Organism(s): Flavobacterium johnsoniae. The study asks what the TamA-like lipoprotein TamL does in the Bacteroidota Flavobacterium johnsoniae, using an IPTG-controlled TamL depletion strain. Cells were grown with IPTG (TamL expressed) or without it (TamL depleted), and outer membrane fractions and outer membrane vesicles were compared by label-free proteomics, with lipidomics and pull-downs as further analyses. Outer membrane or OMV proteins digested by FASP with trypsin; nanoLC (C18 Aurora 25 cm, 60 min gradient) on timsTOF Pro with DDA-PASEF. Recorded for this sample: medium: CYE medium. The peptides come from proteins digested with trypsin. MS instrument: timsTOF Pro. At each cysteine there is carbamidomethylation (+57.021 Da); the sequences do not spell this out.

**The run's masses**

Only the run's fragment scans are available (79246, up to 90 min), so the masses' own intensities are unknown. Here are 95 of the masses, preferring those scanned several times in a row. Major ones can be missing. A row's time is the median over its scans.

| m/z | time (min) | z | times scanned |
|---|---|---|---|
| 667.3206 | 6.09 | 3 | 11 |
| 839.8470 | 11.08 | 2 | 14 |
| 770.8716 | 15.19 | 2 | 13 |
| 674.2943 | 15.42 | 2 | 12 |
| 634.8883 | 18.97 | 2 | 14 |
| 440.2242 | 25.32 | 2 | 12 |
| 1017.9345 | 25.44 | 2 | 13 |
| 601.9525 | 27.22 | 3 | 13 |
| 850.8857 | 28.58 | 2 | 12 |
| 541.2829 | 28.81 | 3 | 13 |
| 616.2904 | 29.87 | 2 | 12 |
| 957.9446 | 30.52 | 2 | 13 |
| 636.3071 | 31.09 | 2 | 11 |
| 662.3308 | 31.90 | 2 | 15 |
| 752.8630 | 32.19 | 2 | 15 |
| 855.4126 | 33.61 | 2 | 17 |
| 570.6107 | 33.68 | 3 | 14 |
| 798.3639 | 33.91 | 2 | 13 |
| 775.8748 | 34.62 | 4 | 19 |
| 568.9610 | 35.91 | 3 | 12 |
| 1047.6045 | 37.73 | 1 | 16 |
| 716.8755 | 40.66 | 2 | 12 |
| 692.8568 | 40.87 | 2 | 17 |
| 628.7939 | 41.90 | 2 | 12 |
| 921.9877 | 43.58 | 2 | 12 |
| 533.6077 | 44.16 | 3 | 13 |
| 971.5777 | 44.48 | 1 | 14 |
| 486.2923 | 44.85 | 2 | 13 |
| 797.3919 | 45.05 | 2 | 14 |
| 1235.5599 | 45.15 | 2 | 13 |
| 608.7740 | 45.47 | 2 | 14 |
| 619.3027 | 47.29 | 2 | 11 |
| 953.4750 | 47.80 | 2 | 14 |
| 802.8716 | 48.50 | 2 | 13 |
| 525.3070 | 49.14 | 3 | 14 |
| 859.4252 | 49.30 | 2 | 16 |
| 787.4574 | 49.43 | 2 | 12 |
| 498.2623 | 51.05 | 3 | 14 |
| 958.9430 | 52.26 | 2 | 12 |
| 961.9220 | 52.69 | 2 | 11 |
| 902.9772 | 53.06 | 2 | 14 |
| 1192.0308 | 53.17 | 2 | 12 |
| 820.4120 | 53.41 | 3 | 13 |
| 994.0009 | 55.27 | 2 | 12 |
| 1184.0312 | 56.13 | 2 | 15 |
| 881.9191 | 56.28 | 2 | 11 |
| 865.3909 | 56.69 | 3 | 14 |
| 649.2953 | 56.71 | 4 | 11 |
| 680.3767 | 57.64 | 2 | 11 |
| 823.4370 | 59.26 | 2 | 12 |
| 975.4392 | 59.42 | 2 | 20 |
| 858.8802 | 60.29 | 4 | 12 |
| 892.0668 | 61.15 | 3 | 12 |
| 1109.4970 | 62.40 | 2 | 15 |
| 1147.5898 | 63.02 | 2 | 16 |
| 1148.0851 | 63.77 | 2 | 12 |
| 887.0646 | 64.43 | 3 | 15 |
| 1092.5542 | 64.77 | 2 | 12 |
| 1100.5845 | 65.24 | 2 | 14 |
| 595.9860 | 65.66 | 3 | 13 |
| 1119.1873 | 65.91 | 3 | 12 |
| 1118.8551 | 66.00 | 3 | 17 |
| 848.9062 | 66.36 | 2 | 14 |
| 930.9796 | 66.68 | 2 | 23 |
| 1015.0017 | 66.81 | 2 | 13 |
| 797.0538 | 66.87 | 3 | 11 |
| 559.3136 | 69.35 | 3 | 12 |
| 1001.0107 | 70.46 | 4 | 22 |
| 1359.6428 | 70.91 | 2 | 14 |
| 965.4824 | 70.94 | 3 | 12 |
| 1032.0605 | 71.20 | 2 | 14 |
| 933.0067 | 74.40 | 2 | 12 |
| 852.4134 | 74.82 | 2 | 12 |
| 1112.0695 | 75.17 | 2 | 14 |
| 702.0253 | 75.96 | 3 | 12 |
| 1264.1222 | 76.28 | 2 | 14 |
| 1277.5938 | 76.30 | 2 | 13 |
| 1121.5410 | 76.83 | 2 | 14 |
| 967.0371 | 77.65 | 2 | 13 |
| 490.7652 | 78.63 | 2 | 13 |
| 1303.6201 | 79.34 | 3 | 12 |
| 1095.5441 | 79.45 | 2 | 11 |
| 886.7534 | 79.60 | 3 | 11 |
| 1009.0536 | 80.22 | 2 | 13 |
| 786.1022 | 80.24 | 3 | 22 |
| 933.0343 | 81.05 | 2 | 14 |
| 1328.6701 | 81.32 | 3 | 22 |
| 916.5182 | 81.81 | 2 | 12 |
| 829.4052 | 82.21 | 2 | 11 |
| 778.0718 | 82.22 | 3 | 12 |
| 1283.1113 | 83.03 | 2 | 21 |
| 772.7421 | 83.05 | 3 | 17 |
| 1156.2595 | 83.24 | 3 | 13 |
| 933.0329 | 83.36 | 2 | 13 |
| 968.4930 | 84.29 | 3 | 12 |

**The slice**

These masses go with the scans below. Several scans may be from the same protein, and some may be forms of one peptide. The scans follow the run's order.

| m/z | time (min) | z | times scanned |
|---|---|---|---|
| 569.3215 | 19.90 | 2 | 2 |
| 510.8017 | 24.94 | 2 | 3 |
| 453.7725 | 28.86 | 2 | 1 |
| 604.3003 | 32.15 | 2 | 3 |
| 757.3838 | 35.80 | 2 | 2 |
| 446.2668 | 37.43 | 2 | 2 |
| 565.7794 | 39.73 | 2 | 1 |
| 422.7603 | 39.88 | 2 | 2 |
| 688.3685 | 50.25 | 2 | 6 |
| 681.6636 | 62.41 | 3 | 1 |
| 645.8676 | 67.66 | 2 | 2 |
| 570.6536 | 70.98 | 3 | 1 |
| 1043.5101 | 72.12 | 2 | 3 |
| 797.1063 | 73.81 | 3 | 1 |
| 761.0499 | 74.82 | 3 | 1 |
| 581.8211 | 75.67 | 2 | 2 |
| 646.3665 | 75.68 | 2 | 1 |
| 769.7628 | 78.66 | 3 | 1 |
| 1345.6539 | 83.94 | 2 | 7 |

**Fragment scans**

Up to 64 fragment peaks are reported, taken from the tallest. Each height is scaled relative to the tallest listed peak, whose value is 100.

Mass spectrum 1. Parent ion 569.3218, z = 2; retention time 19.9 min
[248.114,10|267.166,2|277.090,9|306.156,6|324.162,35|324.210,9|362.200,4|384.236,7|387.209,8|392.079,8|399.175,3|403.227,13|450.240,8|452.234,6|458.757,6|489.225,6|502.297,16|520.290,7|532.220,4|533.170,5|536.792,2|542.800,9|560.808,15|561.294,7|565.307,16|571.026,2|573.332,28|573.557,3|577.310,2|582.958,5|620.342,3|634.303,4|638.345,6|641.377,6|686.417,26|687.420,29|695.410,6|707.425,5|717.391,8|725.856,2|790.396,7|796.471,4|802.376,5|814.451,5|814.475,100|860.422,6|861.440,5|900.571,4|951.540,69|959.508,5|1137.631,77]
Interpreted peaks: 403.227 is y3 +VER | 502.297 is y4 +V | 573.332 is y5 +A | 686.417 is y6 +I | 814.475 is y7 +Q | 951.540 is y8 +H | 324.162 is b3 +SVH | 565.307 is b5 +QI | 796.471 is y7-H2O | 306.156 is b3-H2O | 560.808 is precursor-NH3(2+) | 1137.631 is precursor
ID: SVHQIAVVER
Confidence in the match: firm

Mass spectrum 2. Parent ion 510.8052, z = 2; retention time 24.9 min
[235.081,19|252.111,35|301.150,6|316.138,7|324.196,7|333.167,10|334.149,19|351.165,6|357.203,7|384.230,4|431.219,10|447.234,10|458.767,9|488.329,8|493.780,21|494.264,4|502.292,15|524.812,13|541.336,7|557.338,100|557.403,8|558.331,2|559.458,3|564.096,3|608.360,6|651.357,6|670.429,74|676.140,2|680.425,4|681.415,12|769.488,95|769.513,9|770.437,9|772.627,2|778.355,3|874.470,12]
Interpreted peaks: 557.338 is y5 | 670.429 is y6 +I | 769.488 is y7 +V | 252.111 is b2 +NH | 235.081 is b2-NH3 | 333.167 is b3-H2O | 334.149 is b3-NH3 | 447.234 is b4-NH3 | 502.292 is precursor-NH3(2+)
ID: NHVIPTAIR
Confidence in the match: good

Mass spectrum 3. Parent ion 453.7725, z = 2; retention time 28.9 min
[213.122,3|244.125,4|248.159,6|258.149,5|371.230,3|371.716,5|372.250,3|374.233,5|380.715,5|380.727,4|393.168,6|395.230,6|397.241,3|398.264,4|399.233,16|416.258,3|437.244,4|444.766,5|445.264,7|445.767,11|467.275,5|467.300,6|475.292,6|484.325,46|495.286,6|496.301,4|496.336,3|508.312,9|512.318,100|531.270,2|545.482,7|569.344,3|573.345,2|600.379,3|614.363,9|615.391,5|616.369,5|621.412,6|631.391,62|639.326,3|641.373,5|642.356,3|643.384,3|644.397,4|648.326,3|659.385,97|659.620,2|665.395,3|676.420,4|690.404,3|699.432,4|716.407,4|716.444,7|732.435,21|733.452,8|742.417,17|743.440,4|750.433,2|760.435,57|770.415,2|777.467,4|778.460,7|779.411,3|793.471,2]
Interpreted peaks: 248.159 is y2 +TK | 395.230 is y3 +F | 508.312 is y4 +L | 750.433 is y6 +EL | 399.233 is b3 +REL | 512.318 is b4 +L | 659.385 is b5 +F | 760.435 is b6 +T | 380.727 is b6(2+) | 732.435 is y6-H2O | 495.286 is b4-NH3 | 641.373 is b5-H2O | 642.356 is b5-NH3 | 742.417 is b6-H2O | 371.716 is b6-H2O(2+) | 484.325 is a4 | 631.391 is a5 | 444.766 is precursor-H2O(2+) | 445.264 is precursor-NH3(2+) | 475.292 is int LLFT
ID: RELLFTK
Confidence in the match: good

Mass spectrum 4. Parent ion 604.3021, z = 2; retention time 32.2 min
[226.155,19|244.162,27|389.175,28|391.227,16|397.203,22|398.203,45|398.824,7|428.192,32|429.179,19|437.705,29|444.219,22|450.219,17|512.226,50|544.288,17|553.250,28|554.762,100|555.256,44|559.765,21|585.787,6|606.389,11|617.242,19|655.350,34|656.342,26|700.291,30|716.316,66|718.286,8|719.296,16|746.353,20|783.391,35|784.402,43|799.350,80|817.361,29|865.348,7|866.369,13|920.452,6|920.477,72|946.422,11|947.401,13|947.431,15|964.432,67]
Interpreted peaks: 244.162 is y2 +PK | 391.227 is y3 +F | 655.350 is y5 +YT | 783.391 is y6 +Q | 920.452 is y7 +H | 554.762 is y9(2+) +GM | 553.250 is b5 | 716.316 is b6 +Y | 817.361 is b7 +T | 964.432 is b8 +F | 226.155 is y2-H2O | 799.350 is b7-H2O | 946.422 is b8-H2O | 947.401 is b8-NH3
ID: VGMHQYTFPK
Confidence in the match: firm

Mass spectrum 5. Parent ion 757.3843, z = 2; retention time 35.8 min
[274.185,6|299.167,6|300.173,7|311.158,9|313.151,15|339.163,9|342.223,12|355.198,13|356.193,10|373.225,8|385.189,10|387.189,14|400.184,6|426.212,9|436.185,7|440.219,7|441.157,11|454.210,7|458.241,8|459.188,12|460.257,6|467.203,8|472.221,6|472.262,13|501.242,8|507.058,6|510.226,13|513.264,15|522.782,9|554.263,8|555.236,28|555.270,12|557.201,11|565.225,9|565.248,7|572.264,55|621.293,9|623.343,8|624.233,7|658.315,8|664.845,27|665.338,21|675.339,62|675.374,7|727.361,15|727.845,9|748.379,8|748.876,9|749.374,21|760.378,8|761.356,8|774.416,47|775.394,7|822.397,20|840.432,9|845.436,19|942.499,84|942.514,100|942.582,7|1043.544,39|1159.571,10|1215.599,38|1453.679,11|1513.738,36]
Interpreted peaks: 274.185 is y2 +VR | 460.257 is y4 +AD | 675.339 is y6 +SQ | 774.416 is y7 +V | 845.436 is y8 +A | 942.499 is y9 +P | 1043.544 is y10 +T | 1215.599 is y12 +GD | 664.845 is y13(2+) +L | 299.167 is b3 +ANL | 356.193 is b4 +G | 572.264 is b6 +DT | 658.315 is y6-NH3 | 513.264 is y10-H2O(2+) | 339.163 is b4-NH3 | 554.263 is b6-H2O | 555.236 is b6-NH3 | 822.397 is b9-NH3 | 748.379 is precursor-H2O(2+) | 748.876 is precursor-NH3(2+) | 355.198 is int PAVS | 387.189 is int LGDT | 400.184 is int NLGD
ID: ANLGDTPAVSQADVR
Confidence in the match: firm

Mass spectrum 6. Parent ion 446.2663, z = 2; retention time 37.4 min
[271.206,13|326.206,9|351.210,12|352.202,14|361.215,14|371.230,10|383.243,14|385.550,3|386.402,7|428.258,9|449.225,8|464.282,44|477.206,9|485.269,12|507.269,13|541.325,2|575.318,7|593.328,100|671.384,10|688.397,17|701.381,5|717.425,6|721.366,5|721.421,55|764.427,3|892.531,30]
Interpreted peaks: 351.210 is y3 +FGK | 464.282 is y4 +I | 593.328 is y5 +E | 721.421 is y6 +K | 361.215 is y6(2+) | 428.258 is b4 | 541.325 is b5 +I | 688.397 is b6 +F | 575.318 is y5-H2O | 671.384 is b6-NH3 | 371.230 is int LKE
ID: GLKEIFGK
Confidence in the match: firm

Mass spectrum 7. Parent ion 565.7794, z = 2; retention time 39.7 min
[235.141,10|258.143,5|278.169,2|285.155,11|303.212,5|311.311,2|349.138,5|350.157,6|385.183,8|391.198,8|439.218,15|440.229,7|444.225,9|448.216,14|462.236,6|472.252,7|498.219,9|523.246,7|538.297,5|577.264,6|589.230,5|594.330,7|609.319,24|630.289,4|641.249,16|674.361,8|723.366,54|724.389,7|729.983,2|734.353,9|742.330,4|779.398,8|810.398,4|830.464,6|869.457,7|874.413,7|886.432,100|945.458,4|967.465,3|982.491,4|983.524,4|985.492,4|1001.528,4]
Interpreted peaks: 439.218 is y3 +YEK | 538.297 is y4 +V | 609.319 is y5 +A | 723.366 is y6 +N | 886.432 is y7 +Y | 258.143 is y2-H2O | 982.491 is y8-NH3 | 285.155 is int NAV | 391.198 is int LYN | 448.216 is int YNAV | 462.236 is int LYNA
ID: MLYNAVYEK
Confidence in the match: firm

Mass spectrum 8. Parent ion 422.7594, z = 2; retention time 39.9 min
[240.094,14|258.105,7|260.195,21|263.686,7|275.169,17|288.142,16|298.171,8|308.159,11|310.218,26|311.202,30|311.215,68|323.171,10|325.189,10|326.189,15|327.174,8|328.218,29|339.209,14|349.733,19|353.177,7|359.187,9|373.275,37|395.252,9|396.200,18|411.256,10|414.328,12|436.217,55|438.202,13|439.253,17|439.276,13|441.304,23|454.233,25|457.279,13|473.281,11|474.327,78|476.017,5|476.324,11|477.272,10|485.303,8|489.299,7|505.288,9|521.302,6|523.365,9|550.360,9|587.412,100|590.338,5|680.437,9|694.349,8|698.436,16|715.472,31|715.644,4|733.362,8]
Interpreted peaks: 260.195 is y2 +IK | 373.275 is y3 +L | 474.327 is y4 +T | 587.412 is y5 +I | 715.472 is y6 +Q | 258.105 is b2 +EQ | 698.436 is y6-NH3 | 240.094 is b2-H2O | 353.177 is b3-H2O | 454.233 is b4-H2O | 441.304 is int ITLI
ID: EQITLIK
Confidence in the match: firm

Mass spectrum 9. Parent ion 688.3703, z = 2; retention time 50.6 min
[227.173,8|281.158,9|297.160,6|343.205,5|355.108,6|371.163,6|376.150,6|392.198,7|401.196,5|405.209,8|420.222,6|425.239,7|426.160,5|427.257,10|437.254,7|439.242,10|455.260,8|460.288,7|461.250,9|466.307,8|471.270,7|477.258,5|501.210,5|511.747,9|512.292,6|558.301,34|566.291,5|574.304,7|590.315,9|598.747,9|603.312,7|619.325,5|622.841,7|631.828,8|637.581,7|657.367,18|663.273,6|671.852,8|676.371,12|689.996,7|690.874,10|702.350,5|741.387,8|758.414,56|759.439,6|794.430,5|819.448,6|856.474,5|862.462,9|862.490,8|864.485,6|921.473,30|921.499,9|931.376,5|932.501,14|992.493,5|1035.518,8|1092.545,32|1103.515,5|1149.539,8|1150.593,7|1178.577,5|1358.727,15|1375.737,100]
Interpreted peaks: 343.205 is y3 +APR | 471.270 is y4 +Q | 558.301 is y5 +S | 657.367 is y6 +V | 758.414 is y7 +T | 921.473 is y8 +Y | 461.250 is y8(2+) | 1035.518 is y9 +N | 1092.545 is y10 +G | 603.312 is y11(2+) +I | 631.828 is y12(2+) +G | 455.260 is b5 | 741.387 is y7-NH3 | 437.254 is b5-H2O | 702.350 is b7-NH3 | 1375.737 is precursor
ID: LGIGNYTVSQAPR
Confidence in the match: firm

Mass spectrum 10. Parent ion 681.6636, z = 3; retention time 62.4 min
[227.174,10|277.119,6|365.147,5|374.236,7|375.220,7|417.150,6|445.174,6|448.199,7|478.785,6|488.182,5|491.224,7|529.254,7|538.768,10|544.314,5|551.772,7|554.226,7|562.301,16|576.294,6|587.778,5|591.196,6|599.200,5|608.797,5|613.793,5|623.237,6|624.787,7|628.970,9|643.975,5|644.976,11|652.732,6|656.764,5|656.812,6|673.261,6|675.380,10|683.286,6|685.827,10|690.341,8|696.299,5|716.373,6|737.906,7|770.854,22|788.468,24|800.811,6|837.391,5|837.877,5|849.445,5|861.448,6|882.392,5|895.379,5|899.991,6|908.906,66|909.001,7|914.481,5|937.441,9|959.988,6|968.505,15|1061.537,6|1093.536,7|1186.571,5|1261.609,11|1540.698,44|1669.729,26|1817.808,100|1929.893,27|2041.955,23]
Interpreted peaks: 861.448 is y7 | 1061.537 is y9 +EA | 1540.698 is y14 | 770.854 is y14(2+) | 1669.729 is y15 +E | 908.906 is y16(2+) +F | 1929.893 is y17 +L | 227.174 is b2 +IL | 914.481 is y8-H2O
ID: ILFEGDGYSEAWEKEAAK
Confidence in the match: good

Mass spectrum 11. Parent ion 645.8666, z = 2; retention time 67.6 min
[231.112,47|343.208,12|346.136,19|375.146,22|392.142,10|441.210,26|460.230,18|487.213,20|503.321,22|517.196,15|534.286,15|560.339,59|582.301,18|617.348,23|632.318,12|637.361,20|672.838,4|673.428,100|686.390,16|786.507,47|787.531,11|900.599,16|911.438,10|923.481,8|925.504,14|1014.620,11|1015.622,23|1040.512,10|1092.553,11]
Interpreted peaks: 503.321 is y4 | 560.339 is y5 +G | 673.428 is y6 +I | 786.507 is y7 +L | 1014.620 is y9 +DI | 392.142 is b3 +EFD | 487.213 is b4-H2O | 637.361 is precursor-NH3(2+)
ID: EFDILIGDIKK
Confidence in the match: firm

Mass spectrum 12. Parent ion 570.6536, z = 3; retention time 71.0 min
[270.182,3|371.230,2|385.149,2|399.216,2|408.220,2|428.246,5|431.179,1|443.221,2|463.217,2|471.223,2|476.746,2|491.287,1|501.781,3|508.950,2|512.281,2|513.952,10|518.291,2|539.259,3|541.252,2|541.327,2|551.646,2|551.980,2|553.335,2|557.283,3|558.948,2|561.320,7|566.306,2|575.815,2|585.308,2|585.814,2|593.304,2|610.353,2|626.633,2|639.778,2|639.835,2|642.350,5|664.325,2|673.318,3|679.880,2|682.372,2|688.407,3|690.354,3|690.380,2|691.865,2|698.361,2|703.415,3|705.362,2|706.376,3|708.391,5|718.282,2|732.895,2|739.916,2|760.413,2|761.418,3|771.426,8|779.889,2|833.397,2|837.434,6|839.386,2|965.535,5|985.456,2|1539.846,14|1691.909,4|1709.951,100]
Against scan 6, this peptide measures about 818.42 Da heavier. Shared peaks include that scan's b5 and b6. Moved by the same mass: scan 6's y6 to 1539.846 (y13 here).
Interpreted peaks: 561.320 is y5 | 708.391 is y6 +F | 837.434 is y7 +E | 965.535 is y8 +K | 585.308 is y10(2+) +FG | 706.376 is y12(2+) +EI | 1539.846 is y13 +K | 513.952 is y13(3+) | 551.646 is y14(3+) +L | 428.246 is b4 | 541.327 is b5 +I | 688.407 is b6 +F | 501.781 is b9(2+) +GKE | 639.835 is b11(2+) +FE | 690.354 is b12(2+) +T | 690.380 is y6-H2O | 761.418 is y13-H2O(2+) | 566.306 is b10-H2O(2+) | 518.291 is int KEIF | 551.980 is y14(3+) M+1 | 585.814 is y10(2+) M+1
ID: GLKEIFGKEFETIAK
Confidence in the match: firm

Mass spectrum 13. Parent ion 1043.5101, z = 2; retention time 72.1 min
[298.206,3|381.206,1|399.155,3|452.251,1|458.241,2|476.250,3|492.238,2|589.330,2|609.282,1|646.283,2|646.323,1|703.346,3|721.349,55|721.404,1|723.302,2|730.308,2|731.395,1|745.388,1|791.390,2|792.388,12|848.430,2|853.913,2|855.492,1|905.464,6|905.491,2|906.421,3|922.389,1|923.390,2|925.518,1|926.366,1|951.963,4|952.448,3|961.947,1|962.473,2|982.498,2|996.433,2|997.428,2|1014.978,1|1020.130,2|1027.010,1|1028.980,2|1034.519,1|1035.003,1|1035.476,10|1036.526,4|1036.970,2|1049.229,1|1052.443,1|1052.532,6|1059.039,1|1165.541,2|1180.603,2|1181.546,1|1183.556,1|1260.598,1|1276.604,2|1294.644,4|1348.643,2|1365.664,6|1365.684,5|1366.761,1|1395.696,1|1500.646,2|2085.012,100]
Interpreted peaks: 381.206 is y3 +YAK | 452.251 is y4 +A | 721.349 is y7 +PGD | 792.388 is y8 +A | 905.464 is y9 +L | 1052.532 is y10 +F | 1180.603 is y11 +Q | 589.330 is b6 | 791.390 is b8 +DS | 906.421 is b9 +D | 1181.546 is b11 +QF | 1294.644 is b12 +L | 1365.664 is b13 +A | 703.346 is y7-H2O | 1276.604 is b12-H2O | 1348.643 is b13-NH3 | 1034.519 is precursor-H2O(2+) | 1035.003 is precursor-NH3(2+)
ID: IALAGYDSDQFLAPGDAYAK
Confidence in the match: good

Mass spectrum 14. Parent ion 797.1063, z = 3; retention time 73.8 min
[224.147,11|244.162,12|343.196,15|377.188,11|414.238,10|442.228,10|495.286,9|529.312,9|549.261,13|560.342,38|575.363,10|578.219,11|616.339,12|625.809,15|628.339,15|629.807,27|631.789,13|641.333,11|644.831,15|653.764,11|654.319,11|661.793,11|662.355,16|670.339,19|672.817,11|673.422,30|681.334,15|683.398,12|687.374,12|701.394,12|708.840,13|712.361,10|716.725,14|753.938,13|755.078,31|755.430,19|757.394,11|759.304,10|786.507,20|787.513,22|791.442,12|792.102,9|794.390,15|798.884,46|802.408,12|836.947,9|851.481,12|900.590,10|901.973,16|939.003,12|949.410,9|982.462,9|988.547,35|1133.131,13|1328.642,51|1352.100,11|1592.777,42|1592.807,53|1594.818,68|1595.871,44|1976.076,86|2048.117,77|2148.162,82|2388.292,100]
Relative to scan 11, this peptide measures about 1098.58 Da heavier. Shared peaks include that scan's y5, y6 and y7.
Interpreted peaks: 560.342 is y5 | 673.422 is y6 +I | 786.507 is y7 +L | 939.003 is y16(2+) | 1976.076 is y17 +V | 988.547 is y17(2+) | 2148.162 is y19 +TA | 716.725 is y19(3+) | 343.196 is b4 | 414.238 is b5 +A | 628.339 is b7 +VD | 802.408 is b15(2+) | 701.394 is y12-NH3(2+) | 495.286 is b6-H2O | 791.442 is precursor-NH3(3+)
ID: GALTAVDQQSKEFDILIGDIKK
Confidence in the match: good

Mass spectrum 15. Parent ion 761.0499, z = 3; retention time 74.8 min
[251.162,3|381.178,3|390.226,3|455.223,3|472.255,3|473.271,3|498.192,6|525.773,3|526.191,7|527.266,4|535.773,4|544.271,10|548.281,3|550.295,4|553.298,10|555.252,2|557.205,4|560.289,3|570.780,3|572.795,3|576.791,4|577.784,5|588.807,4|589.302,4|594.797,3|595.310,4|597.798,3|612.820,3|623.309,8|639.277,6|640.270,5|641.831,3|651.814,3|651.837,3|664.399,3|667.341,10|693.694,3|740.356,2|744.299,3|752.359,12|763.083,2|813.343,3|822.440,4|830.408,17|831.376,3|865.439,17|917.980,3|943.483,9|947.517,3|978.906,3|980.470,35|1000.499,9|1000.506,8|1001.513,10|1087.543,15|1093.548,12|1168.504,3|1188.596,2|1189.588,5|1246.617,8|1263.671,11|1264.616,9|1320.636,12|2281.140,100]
Interpreted peaks: 553.298 is y4 | 667.341 is y5 +N | 830.408 is y6 +Y | 943.483 is y7 +I | 472.255 is y7(2+) | 1000.506 is y8 +G | 1087.543 is y9 +S | 544.271 is y9(2+) | 1188.596 is y10 +T | 594.797 is y10(2+) | 693.694 is y18(3+) | 526.191 is b5 | 639.277 is b6 +I | 752.359 is b7 +I | 865.439 is b8 +L | 980.470 is b9 +D | 1093.548 is b10 +L | 597.798 is b11(2+) +T | 588.807 is b11-H2O(2+) | 1320.636 is b13-H2O | 498.192 is a5 | 2281.140 is precursor | 1001.513 is y8 M+1
ID: SDDAHIILDLTSGIYNYDKK
Confidence in the match: firm

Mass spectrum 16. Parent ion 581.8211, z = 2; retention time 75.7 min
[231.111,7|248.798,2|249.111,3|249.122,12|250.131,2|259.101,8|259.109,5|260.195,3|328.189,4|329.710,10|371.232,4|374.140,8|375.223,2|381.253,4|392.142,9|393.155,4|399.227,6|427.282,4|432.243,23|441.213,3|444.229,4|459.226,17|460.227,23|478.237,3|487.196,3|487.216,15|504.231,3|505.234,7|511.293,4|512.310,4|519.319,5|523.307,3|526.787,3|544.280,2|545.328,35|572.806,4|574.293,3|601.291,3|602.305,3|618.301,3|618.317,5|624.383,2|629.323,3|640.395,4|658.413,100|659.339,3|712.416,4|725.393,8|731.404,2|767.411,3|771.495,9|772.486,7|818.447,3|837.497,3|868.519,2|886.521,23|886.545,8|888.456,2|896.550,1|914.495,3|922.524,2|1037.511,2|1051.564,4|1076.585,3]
Relative to scan 11, the neutral mass is about 128.09 Da lighter. Recurring here: that scan's b3. Shifted by that mass: scan 11's y4 to 375.223 (y3 here), y5 to 432.243 (y4 here), y6 to 545.328 (y5 here), y7 to 658.413 (y6 here), y9 to 886.521 (y8 here).
Interpreted peaks: 260.195 is y2 +IK | 375.223 is y3 +D | 432.243 is y4 +G | 545.328 is y5 +I | 658.413 is y6 +L | 329.710 is y6(2+) | 771.495 is y7 +I | 886.521 is y8 +D | 392.142 is b3 +EFD | 505.234 is b4 +I | 618.317 is b5 +L | 731.404 is b6 +I | 640.395 is y6-H2O | 868.519 is y8-H2O | 259.109 is b2-H2O | 374.140 is b3-H2O | 487.216 is b4-H2O | 249.122 is a2 | 572.806 is precursor-H2O(2+)
ID: EFDILIGDIK
Confidence in the match: firm

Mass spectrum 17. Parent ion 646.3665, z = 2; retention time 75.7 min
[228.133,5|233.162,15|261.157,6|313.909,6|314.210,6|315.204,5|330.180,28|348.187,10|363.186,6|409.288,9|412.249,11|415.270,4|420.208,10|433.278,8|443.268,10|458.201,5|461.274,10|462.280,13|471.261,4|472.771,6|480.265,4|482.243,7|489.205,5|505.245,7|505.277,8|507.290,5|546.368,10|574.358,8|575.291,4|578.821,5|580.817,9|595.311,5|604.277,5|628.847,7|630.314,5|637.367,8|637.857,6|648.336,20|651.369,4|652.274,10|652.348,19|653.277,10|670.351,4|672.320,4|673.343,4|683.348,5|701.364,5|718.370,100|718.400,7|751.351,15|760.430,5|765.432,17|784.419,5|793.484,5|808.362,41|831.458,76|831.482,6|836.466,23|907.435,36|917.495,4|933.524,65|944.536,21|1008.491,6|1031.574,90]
Interpreted peaks: 363.186 is y3 +DTK | 420.208 is y4 +G | 718.370 is y7 +ANI | 831.458 is y8 +L | 944.536 is y9 +L | 472.771 is y9(2+) | 1031.574 is y10 +S | 261.157 is b2 +LF | 348.187 is b3 +S | 461.274 is b4 +L | 574.358 is b5 +L | 630.314 is y6-NH3 | 507.290 is y10-H2O(2+) | 580.817 is y11-H2O(2+) | 330.180 is b3-H2O | 443.268 is b4-H2O | 233.162 is a2 | 433.278 is a4 | 637.367 is precursor-H2O(2+) | 637.857 is precursor-NH3(2+) | 228.133 is int NI
ID: LFSLLANIGDTK
Confidence in the match: firm

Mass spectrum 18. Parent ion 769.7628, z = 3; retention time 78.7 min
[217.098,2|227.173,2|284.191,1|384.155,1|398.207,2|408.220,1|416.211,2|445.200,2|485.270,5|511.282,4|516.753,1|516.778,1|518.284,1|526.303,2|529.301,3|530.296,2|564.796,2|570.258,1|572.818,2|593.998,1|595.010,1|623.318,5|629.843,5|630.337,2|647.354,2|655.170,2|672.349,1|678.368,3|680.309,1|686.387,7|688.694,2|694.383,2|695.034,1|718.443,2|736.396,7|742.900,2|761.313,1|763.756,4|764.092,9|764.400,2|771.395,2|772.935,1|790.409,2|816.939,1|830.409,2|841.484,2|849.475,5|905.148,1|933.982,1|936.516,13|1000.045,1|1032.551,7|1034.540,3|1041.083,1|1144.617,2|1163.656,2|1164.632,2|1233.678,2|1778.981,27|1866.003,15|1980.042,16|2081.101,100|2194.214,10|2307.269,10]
Interpreted peaks: nothing assigned
ID: not identified

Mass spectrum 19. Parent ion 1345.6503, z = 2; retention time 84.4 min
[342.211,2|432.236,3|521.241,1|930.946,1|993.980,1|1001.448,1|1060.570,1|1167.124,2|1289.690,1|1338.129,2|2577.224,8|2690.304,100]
Interpreted peaks: nothing assigned
ID: no peptide assigned

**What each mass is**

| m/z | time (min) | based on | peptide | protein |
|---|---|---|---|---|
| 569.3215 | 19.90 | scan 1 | SVHQIAVVER | Aspartate ammonia-lyase (A0A1M5MI42) |
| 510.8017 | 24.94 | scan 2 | NHVIPTAIR | Glutamine synthetase, catalytic region (A5FHE2) |
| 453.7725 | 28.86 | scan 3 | RELLFTK | Glutamine synthetase, catalytic region (A5FHE2) |
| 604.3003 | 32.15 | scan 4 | VGMHQYTFPK | Glycoside hydrolase family 92 (A5FHD9) |
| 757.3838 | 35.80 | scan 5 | ANLGDTPAVSQADVR | Starch-binding associating with outer membrane (A0A1M5M536) |
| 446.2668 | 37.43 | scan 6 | GLKEIFGK | Glutamine synthetase, catalytic region (A5FHE2) |
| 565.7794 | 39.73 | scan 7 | MLYNAVYEK | Lipoprotein (A5FBE8) |
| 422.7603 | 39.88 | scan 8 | EQITLIK | Glutamine synthetase, catalytic region (A5FHE2) |
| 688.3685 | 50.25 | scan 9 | LGIGNYTVSQAPR | Starch-binding associating with outer membrane (A0A1M5M536) |
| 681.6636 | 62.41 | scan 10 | ILFEGDGYSEAWEKEAAK | Glutamine synthetase, catalytic region (A5FHE2) |
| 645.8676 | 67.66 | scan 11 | EFDILIGDIKK | Lipoprotein (A5FBE8) |
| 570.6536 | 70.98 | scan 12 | GLKEIFGKEFETIAK | Glutamine synthetase, catalytic region (A5FHE2) |
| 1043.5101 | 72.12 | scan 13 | IALAGYDSDQFLAPGDAYAK | DUF3347 domain-containing protein (A5FFD9) |
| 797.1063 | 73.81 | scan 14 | GALTAVDQQSKEFDILIGDIKK | Lipoprotein (A5FBE8) |
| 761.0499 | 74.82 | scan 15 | SDDAHIILDLTSGIYNYDKK | Glycoside hydrolase family 92 (A5FHD9) |
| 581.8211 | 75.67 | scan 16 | EFDILIGDIK | Lipoprotein (A5FBE8) |
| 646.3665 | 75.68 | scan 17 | LFSLLANIGDTK | O-acetylhomoserine/O-acetylserine sulfhydrylase (A5FJU3) |
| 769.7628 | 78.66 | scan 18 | unlabelled | - |
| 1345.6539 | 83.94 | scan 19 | unlabelled | - |

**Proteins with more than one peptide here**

- Scans 2, 3, 6, 8, 10 and 12: 6 peptides of Glutamine synthetase, catalytic region (Fjoh_2345, A5FHE2). These scans cover residues 533-550, 614-622, 633-654 and 723-729 of its 729 residues.
- Scans 4 and 15: 2 peptides of Glycoside hydrolase family 92 (Fjoh_2358, A5FHD9). These scans cover residues 174-203 of its 778 residues.
- Scans 5 and 9: 2 peptides of Starch-binding associating with outer membrane (SAMN05444388_10451, A0A1M5M536). These scans cover residues 286-298 and 406-420 of its 487 residues.
- Scans 7, 11, 14 and 16: 4 peptides of Lipoprotein (Fjoh_4478, A5FBE8). These scans cover residues 63-84 and 148-156 of its 173 residues.